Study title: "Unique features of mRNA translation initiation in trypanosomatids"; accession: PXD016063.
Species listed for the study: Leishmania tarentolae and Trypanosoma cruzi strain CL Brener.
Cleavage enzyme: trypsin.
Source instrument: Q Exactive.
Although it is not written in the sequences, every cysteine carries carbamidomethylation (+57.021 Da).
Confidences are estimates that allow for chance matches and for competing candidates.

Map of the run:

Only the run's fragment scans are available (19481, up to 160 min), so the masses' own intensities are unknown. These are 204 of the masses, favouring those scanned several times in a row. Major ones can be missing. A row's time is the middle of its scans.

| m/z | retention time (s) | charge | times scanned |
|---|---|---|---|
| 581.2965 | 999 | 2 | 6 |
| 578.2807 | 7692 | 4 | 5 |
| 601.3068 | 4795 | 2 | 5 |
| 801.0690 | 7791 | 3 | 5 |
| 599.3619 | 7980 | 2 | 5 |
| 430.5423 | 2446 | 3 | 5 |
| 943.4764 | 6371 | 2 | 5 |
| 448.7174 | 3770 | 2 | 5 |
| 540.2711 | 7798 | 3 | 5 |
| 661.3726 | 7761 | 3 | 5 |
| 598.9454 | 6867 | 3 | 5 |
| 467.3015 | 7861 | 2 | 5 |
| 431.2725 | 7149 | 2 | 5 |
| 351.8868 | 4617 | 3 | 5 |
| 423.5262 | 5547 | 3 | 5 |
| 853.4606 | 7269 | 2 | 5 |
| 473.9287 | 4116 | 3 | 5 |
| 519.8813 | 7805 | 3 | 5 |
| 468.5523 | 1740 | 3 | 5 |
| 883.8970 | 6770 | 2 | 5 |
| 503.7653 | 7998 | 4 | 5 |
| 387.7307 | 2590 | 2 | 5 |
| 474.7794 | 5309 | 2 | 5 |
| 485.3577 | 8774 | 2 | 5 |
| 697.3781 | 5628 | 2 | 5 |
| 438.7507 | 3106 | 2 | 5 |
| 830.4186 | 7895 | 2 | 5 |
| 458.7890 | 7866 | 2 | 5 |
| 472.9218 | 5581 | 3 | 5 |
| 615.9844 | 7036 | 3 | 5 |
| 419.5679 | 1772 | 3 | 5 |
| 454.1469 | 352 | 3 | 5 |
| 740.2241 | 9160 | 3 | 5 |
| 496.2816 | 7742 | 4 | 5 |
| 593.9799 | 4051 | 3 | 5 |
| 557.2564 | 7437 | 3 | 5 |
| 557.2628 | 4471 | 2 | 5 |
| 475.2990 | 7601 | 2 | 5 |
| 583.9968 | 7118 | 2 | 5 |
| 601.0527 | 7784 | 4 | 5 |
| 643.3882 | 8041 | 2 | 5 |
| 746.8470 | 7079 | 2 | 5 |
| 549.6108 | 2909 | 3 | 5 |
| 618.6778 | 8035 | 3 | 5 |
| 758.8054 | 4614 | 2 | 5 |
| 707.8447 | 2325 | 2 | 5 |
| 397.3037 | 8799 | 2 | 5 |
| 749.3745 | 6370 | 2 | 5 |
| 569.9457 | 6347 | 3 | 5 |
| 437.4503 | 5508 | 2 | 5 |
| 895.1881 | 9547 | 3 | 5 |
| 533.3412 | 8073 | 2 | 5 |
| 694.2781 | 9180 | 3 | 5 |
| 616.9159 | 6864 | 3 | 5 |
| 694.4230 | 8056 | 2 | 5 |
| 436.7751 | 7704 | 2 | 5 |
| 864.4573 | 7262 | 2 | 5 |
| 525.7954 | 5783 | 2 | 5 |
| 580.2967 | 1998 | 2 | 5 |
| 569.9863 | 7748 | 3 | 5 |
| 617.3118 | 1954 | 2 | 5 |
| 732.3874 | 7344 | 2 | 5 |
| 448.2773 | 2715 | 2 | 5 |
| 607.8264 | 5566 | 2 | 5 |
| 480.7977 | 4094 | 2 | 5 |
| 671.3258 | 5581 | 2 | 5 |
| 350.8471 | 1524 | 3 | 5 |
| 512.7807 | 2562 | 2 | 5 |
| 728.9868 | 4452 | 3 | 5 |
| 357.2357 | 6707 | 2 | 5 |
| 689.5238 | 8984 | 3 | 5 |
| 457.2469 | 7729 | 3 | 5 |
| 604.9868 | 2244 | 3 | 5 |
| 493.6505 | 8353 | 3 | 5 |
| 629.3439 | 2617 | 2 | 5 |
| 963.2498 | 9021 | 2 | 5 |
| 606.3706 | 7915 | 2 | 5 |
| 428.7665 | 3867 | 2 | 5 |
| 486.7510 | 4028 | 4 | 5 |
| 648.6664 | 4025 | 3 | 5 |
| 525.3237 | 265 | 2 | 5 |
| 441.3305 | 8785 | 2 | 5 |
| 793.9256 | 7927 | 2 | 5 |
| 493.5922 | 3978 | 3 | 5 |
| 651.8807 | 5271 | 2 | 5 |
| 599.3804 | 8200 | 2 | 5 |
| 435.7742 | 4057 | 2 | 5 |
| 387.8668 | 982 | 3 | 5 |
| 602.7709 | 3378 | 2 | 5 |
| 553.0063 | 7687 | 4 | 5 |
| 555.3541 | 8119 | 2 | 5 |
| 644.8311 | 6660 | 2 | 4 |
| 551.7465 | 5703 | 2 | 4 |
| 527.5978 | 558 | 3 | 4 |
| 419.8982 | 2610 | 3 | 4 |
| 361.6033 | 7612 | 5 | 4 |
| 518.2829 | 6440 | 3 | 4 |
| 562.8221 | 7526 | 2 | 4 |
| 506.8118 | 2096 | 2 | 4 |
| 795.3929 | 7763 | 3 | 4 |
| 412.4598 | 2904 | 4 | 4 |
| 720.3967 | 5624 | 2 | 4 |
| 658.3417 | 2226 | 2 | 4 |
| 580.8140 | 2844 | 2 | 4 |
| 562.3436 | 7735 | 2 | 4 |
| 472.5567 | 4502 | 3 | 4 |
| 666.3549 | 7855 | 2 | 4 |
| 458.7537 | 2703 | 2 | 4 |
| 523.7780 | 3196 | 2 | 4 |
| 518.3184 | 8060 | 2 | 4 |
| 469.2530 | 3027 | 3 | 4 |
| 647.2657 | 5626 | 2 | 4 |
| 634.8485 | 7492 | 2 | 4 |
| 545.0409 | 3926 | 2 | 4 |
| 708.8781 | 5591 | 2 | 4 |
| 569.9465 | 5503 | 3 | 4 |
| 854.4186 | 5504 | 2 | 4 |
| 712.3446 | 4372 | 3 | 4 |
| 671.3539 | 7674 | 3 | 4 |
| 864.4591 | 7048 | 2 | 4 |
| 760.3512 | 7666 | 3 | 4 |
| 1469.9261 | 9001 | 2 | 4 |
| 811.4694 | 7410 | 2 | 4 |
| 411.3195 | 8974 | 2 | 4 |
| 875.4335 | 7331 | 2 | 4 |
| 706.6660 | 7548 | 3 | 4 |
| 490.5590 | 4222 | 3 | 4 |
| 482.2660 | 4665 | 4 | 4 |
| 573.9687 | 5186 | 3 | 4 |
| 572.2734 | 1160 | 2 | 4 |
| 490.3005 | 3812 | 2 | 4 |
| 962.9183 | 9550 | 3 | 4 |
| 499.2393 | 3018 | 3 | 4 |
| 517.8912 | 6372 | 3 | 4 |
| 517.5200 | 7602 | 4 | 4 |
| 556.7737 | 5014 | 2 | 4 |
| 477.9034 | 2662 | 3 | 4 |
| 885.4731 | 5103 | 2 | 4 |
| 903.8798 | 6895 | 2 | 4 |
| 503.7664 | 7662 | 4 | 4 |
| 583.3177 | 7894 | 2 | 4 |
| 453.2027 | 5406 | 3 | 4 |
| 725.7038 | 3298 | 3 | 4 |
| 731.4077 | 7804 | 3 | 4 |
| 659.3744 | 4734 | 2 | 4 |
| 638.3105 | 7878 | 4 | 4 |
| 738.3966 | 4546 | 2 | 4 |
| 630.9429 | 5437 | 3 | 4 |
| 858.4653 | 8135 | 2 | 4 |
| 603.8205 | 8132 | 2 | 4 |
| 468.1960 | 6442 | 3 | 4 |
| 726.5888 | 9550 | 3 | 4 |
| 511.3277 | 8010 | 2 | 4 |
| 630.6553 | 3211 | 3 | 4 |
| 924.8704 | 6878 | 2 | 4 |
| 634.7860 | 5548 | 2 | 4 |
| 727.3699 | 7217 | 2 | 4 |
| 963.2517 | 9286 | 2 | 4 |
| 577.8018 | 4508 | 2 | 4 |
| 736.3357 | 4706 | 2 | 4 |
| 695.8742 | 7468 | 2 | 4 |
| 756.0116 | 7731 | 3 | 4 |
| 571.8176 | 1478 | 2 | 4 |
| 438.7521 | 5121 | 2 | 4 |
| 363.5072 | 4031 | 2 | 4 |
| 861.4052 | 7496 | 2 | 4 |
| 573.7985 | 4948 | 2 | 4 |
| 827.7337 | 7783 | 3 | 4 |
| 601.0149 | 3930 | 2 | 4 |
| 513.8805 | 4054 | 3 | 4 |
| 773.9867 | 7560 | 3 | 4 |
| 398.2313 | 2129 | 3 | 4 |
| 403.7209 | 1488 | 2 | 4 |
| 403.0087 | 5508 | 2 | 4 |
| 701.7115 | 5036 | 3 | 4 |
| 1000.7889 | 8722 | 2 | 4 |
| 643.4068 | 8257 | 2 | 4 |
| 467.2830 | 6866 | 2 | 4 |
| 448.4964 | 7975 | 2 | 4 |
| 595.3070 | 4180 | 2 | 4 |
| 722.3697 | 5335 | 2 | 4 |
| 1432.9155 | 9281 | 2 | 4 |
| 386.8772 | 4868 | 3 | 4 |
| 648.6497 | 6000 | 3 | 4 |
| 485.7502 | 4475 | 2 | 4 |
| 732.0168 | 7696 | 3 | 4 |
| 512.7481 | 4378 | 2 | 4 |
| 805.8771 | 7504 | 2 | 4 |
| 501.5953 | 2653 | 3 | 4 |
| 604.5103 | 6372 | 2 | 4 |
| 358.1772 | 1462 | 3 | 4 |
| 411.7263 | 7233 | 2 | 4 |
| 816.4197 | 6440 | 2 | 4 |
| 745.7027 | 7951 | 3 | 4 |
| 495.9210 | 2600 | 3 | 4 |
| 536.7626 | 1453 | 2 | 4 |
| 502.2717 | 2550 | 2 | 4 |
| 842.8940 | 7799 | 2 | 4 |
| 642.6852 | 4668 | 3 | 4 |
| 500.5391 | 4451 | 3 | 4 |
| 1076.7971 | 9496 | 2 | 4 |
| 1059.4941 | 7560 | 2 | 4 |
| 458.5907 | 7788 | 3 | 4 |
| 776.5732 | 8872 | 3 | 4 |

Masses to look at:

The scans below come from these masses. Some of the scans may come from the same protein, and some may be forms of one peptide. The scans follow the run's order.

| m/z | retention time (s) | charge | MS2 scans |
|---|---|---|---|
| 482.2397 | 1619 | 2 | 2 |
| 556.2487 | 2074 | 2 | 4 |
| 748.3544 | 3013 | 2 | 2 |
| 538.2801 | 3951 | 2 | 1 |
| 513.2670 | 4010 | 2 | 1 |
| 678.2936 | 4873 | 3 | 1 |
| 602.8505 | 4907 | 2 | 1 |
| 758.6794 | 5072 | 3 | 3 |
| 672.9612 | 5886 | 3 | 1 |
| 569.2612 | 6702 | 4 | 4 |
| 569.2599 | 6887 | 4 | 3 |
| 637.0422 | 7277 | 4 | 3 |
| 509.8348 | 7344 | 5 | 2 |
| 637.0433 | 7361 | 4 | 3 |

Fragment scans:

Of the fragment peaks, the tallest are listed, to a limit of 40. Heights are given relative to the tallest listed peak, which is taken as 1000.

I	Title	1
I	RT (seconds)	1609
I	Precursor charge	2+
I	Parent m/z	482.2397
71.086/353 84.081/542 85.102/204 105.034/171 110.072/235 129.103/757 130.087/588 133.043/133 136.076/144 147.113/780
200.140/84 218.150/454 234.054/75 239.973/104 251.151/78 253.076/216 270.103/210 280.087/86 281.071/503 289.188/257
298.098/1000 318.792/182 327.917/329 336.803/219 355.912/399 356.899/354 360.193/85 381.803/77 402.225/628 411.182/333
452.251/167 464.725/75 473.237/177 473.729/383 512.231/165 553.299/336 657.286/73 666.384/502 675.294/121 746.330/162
Annotation:
mz,ion
84.08,imm. K-17
110.07,imm. H
129.10,y1-18
130.09,y1-17
133.04,a1
136.08,imm. Y
147.11,y1
200.14,y2-18
218.15,y2
251.15,HL internal
270.10,a2
280.09,b2-18
289.19,y3
298.10,b2
402.23,y7^2
411.18,b3
452.25,y4
473.24,parent-18^2
473.73,parent-17^2
512.23,b4
553.30,y5
657.29,b5-18
666.38,y6
675.29,b5
746.33,b6
Matches:
1) CHLTYAAK (confident)

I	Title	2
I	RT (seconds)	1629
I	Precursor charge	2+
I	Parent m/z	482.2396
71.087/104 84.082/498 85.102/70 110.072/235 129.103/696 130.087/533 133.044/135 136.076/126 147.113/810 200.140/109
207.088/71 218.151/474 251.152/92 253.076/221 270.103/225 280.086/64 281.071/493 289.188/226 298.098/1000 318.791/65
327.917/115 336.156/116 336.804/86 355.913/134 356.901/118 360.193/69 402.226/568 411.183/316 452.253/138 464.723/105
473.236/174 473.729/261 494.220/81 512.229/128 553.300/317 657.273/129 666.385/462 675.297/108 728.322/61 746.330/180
The same precursor as scan 1 and at about the same time. Shared peaks include that scan's b6, y1, y2, y3, y4, y5, y6 and y7^2.
Annotation:
mz,ion
84.08,imm. K-17
110.07,imm. H
129.10,y1-18
130.09,y1-17
133.04,a1
136.08,imm. Y
147.11,y1
200.14,y2-18
218.15,y2
251.15,HL internal
270.10,a2
280.09,b2-18
289.19,y3
298.10,b2
336.16,TYA internal
402.23,y7^2
411.18,b3
452.25,y4
473.24,parent-18^2
473.73,parent-17^2
494.22,b4-18
512.23,b4
553.30,y5
666.39,y6
675.30,b5
728.32,b6-18
746.33,b6
Matches:
1) CHLTYAAK (confident)

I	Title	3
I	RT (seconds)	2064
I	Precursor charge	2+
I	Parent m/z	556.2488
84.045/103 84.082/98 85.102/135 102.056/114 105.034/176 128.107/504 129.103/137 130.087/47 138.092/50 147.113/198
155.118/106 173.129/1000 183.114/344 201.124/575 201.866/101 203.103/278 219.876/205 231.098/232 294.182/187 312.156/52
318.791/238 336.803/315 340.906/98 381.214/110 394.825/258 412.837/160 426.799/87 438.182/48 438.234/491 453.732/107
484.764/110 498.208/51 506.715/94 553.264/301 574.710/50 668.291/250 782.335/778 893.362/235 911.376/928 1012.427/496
Annotation:
mz,ion
84.05,imm. E-18
84.08,imm. K-17
102.06,imm. E
129.10,y1-18
130.09,y1-17
147.11,y1
173.13,a2
183.11,b2-18
201.12,b2
203.10,TE-28 internal
231.10,TE internal
294.18,y2
312.16,b3-18
381.21,y3
438.23,y4
498.21,y9-17^2
506.72,y9^2
553.26,y5
668.29,y6
782.34,y7
893.36,y8-18
911.38,y8
1012.43,y9
Matches:
1) VTENDDGSFK (confident)

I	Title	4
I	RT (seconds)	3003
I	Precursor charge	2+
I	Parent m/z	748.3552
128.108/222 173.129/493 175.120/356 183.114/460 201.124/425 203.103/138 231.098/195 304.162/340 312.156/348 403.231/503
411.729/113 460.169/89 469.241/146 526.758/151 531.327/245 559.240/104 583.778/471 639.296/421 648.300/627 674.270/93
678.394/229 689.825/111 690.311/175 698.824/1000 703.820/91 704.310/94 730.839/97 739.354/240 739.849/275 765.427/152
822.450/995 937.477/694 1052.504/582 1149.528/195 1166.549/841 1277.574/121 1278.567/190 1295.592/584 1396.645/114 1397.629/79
Relative to scan 3, the neutral mass is about 384.21 Da heavier. Recurring here: scan 3's b2. Moved by the same mass: scan 3's y1 to 531.33 (y4 here), y2 to 678.39 (y5 here), y3 to 765.43 (y6 here), y4 to 822.45 (y7 here), y5 to 937.48 (y8 here).
Annotation:
mz,ion
173.13,a2
175.12,y1
183.11,b2-18
201.12,b2
203.10,TE-28 internal
231.10,TE internal
304.16,y2
312.16,b3-18
403.23,y3
411.73,y7^2
460.17,TEND internal
469.24,y8^2
526.76,y9^2
531.33,y4
559.24,b5
583.78,y10^2
639.30,y11-18^2
648.30,y11^2
674.27,b6
678.39,y5
689.83,y12-18^2
690.31,y12-17^2
698.82,y12^2
739.35,parent-18^2
739.85,parent-17^2
765.43,y6
822.45,y7
937.48,y8
1052.50,y9
1149.53,y10-17
1166.55,y10
1277.57,y11-18
1278.57,y11-17
1295.59,y11
1396.65,y12
Matches:
1) VTENDDGSFKVER (confident)

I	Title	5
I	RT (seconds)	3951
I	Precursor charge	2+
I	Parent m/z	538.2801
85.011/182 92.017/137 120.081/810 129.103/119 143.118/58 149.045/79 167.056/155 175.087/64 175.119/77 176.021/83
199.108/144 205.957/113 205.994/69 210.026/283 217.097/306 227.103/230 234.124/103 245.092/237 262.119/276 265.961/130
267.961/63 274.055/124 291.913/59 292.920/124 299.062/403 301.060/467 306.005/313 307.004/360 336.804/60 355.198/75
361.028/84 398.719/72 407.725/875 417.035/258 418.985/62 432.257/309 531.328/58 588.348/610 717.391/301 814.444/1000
Annotation:
mz,ion
120.08,imm. F
175.12,y1
199.11,PE-28 internal
227.10,PE internal
234.12,a2
245.09,b2-17
262.12,b2
398.72,y8-18^2
407.73,y8^2
432.26,y4
531.33,y5
588.35,y6
717.39,y7
814.44,y8
Matches:
1) FNPEGVGVTR (confident)

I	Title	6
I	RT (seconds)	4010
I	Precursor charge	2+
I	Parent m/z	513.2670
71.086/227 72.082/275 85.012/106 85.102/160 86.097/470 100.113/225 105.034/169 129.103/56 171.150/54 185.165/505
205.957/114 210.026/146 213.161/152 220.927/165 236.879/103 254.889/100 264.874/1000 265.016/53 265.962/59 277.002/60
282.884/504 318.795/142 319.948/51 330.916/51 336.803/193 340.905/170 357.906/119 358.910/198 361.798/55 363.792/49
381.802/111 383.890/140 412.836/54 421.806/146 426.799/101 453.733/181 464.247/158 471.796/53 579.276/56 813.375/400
Annotation:
mz,ion
72.08,imm. V
86.10,imm. L/I
185.17,a2
213.16,b2
464.25,y4
579.28,y5
813.38,y7
Matches:
1) LVSFDTTSR (probable)

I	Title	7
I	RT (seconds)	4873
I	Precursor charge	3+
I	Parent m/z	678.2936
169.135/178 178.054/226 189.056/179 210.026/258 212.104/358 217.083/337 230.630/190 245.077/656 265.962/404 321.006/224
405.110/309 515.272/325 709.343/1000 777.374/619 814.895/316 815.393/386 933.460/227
Annotation:
mz,ion
212.10,PN internal
217.08,a2
245.08,b2
405.11,b3
709.34,y13^2
777.37,y6
814.90,y15^2
815.39,y15^2 M+1
933.46,y8
Matches:
1) DECPNPVCGAGVFM[Oxidation]AQHK (probable)

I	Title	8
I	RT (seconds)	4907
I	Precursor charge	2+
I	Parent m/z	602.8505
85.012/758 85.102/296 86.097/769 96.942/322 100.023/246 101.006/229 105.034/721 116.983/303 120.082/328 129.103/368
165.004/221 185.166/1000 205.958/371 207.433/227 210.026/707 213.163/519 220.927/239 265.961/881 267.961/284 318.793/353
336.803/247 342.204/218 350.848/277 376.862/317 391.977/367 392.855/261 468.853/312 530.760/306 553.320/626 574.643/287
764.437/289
Annotation:
mz,ion
86.10,imm. L/I
120.08,imm. F
129.10,y1-18
185.17,a2
213.16,b2
342.20,b3
553.32,y9^2
764.44,y6
Matches:
1) VLEVVKNFEK (probable)

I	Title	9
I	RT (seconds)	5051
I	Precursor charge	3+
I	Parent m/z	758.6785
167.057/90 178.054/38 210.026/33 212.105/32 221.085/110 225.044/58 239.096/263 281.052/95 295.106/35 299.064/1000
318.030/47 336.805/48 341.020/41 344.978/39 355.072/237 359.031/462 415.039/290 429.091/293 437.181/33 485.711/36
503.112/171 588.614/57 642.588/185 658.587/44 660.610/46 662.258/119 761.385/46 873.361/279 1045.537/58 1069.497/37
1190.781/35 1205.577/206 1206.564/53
Annotation:
mz,ion
437.18,b7^2
485.71,b8^2
662.26,b5
761.39,y6
873.36,b7
1045.54,y10
1205.58,y11
Matches:
1) TRDECPNPVCGAGVFMAQHK (probable)

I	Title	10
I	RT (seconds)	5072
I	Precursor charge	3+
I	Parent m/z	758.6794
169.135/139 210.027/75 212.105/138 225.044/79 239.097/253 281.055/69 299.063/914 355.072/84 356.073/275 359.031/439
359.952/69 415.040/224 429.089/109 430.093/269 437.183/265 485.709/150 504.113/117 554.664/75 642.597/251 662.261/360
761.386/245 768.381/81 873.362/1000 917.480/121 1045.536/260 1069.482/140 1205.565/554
The same precursor as scan 9 and at about the same time. Shared peaks include scan 9's b5, b7, b7^2, b8^2, y6, y10 and y11.
Annotation:
mz,ion
212.11,PN internal
437.18,b7^2
485.71,b8^2
662.26,b5
761.39,y6
873.36,b7
917.48,y8
1045.54,y10
1069.48,b9
1205.57,y11
Matches:
1) TRDECPNPVCGAGVFMAQHK (probable)

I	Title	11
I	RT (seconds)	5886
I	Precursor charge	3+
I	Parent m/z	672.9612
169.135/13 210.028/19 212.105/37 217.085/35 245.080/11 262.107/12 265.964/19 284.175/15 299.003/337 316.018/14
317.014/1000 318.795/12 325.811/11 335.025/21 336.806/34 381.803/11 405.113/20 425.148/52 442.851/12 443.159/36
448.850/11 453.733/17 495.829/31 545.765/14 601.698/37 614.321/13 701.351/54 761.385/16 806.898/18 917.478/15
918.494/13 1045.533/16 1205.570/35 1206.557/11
Relative to scan 7, this peptide measures about 16.00 Da lighter. Recurring here: that scan's b2 and b3. Shifted by that mass, divided by the ion's charge: scan 7's y6 to 761.39, y8 to 917.48, y13^2 to 701.35, y15^2 to 806.90.
Annotation:
mz,ion
217.09,a2
245.08,b2
284.18,y2
405.11,b3
614.32,y5
701.35,y13^2
761.39,y6
806.90,y15^2
917.48,y8
1045.53,y10
1205.57,y11
Matches:
1) DECPNPVCGAGVFMAQHK (probable)

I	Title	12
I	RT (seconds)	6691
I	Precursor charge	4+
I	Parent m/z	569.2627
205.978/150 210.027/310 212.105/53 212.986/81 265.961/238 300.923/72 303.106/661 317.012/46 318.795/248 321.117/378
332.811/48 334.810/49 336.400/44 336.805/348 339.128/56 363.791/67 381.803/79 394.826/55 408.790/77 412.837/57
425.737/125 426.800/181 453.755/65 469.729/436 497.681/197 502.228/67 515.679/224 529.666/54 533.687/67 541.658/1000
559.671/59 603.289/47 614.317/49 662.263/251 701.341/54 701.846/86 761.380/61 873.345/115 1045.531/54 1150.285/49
The same neutral mass as scan 10, at another charge, but 27 min later. Recurring here: that scan's b5, b7, y6 and y10.
Annotation:
mz,ion
502.23,b4
603.29,y11^2
614.32,y5
662.26,b5
701.34,y13^2
701.85,y13^2 M+1
761.38,y6
873.35,b7
1045.53,y10
Matches:
1) TRDECPNPVCGAGVFMAQHK (probable)

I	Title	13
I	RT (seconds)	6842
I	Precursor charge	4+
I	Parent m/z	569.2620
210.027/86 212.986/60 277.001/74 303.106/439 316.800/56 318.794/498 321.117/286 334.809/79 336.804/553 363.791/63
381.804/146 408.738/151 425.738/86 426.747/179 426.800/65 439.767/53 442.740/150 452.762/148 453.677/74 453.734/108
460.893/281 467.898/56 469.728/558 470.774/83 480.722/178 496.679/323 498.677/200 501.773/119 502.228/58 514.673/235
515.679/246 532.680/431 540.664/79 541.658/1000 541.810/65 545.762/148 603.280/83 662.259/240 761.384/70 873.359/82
The same neutral mass as scan 10, at another charge, but 30 min later. Recurring here: scan 10's b5, b7 and y6.
Annotation:
mz,ion
467.90,y13^3
502.23,b4
603.28,y11^2
662.26,b5
761.38,y6
873.36,b7
Matches:
1) TRDECPNPVCGAGVFMAQHK (probable)

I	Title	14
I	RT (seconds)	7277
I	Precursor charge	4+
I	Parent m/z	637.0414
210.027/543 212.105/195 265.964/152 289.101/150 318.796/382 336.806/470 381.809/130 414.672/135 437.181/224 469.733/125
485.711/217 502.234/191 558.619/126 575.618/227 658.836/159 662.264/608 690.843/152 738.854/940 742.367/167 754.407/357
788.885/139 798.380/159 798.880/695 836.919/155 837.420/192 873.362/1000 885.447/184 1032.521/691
Compared with scan 12, this peptide measures about 271.11 Da heavier. Recurring here: scan 12's b4, b5 and b7. Shifted by that mass, divided by the ion's charge: scan 12's y5 to 885.45 (y7 here), y11^2 to 738.85 (y13^2 here).
Annotation:
mz,ion
212.11,PN internal
289.10,CGA internal
437.18,b7^2
485.71,b8^2
502.23,b4
658.84,y12^2
662.26,b5
738.85,y13^2
754.41,y6
836.92,y15^2
837.42,y15^2 M+1
873.36,b7
885.45,y7
1032.52,y8
Matches:
1) TRDECPNPVCGAGVFMAQHKDR (probable)

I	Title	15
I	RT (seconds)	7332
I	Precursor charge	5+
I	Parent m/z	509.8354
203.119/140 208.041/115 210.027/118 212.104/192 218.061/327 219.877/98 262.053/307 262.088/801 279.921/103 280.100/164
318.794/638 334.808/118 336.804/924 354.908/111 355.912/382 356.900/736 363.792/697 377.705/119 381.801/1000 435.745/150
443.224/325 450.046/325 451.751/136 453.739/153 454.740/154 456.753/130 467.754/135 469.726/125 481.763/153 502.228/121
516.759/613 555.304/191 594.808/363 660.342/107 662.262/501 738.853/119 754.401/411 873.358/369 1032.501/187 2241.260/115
Same neutral mass as scan 14, in a different charge state. The peaks in common include scan 14's b4, b5, b7, y6, y8 and y13^2.
Annotation:
mz,ion
377.71,y6^2
443.22,y7^2
502.23,b4
516.76,y8^2
555.30,y4
594.81,y10^2
662.26,b5
738.85,y13^2
754.40,y6
873.36,b7
1032.50,y8
Matches:
1) TRDECPNPVCGAGVFMAQHKDR (probable)

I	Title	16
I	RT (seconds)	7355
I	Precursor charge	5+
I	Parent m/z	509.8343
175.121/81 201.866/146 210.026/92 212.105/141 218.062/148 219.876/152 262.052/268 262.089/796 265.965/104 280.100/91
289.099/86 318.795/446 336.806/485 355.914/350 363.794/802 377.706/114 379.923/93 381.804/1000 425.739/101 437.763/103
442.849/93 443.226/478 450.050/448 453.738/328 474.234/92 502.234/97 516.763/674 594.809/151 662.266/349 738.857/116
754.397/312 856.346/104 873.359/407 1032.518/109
Same neutral mass as scan 14, in a different charge state. The peaks in common include scan 14's b4, b5, b7, y8 and y13^2.
Annotation:
mz,ion
175.12,y1
289.10,CGA internal
377.71,y6^2
443.23,y7^2
474.23,a4
502.23,b4
516.76,y8^2
594.81,y10^2
662.27,b5
738.86,y13^2
873.36,b7
1032.52,y8
Matches:
1) TRDECPNPVCGAGVFMAQHKDR (probable)

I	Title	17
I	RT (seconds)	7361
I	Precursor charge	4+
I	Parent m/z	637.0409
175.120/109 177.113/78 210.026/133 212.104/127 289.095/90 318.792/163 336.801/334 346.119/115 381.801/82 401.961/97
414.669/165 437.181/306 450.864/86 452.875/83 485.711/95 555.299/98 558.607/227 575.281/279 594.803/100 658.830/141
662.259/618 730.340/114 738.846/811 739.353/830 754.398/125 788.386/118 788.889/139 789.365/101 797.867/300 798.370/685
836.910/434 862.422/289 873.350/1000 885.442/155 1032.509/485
Same neutral mass as scan 16, at another charge and at about the same time. The peaks in common include that scan's b5, b7, y1, y8, y10^2 and y13^2.
Annotation:
mz,ion
175.12,y1
212.10,PN internal
289.10,CGA internal
346.12,CGAG internal
437.18,b7^2
485.71,b8^2
555.30,y4
594.80,y10^2
658.83,y12^2
662.26,b5
730.34,y13-17^2
738.85,y13^2
739.35,y13^2 M+1
754.40,y6
788.39,y14^2
788.89,y14^2 M+1
836.91,y15^2
873.35,b7
885.44,y7
1032.51,y8
Matches:
1) TRDECPNPVCGAGVFMAQHKDR (confident)

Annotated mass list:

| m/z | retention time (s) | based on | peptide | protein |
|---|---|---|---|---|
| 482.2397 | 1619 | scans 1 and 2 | CHLTYAAK | Ubiquitin-ribosomal protein eL40 fusion protein (Q4CXN0) |
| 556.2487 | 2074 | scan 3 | VTENDDGSFK | Ubiquitin-ribosomal protein eL40 fusion protein (Q4CXN0) |
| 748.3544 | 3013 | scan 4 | VTENDDGSFKVER | Ubiquitin-ribosomal protein eL40 fusion protein (Q4CXN0) |
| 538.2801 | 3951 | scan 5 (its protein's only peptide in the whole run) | FNPEGVGVTR | Uncharacterized protein (Q4DIS6) (rests on one peptide) |
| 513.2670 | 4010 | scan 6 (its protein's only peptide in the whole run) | LVSFDTTSR | Glutamamyl carboxypeptidase, putative (Q4DU62) (rests on one peptide) |
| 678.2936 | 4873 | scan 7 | DECPNPVCGAGVFM[Oxidation]AQHK | Ubiquitin-ribosomal protein eL40 fusion protein (Q4CXN0) |
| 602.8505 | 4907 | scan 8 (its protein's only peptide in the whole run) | VLEVVKNFEK | Acyl carrier protein (Q4DKQ2) (rests on one peptide) |
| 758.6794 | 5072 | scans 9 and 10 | TRDECPNPVCGAGVFMAQHK | Ubiquitin-ribosomal protein eL40 fusion protein (Q4CXN0) |
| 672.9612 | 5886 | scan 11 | DECPNPVCGAGVFMAQHK | Ubiquitin-ribosomal protein eL40 fusion protein (Q4CXN0) |
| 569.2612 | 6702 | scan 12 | TRDECPNPVCGAGVFMAQHK | Ubiquitin-ribosomal protein eL40 fusion protein (Q4CXN0) |
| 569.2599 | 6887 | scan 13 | TRDECPNPVCGAGVFMAQHK | Ubiquitin-ribosomal protein eL40 fusion protein (Q4CXN0) |
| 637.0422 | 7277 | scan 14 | TRDECPNPVCGAGVFMAQHKDR | Ubiquitin-ribosomal protein eL40 fusion protein (Q4CXN0) |
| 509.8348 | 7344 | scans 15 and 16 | TRDECPNPVCGAGVFMAQHKDR | Ubiquitin-ribosomal protein eL40 fusion protein (Q4CXN0) |
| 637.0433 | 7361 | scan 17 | TRDECPNPVCGAGVFMAQHKDR | Ubiquitin-ribosomal protein eL40 fusion protein (Q4CXN0) |

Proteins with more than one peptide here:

- Scans 1, 2, 3, 4, 7, 9, 10, 11, 12, 13, 14, 15, 16 and 17: 6 peptides of Ubiquitin-ribosomal protein eL40 fusion protein (Tc00.1047053510293.40, Q4CXN0, Trypanosoma cruzi). These scans cover residues 164-198 and 204-211 of its 211 residues.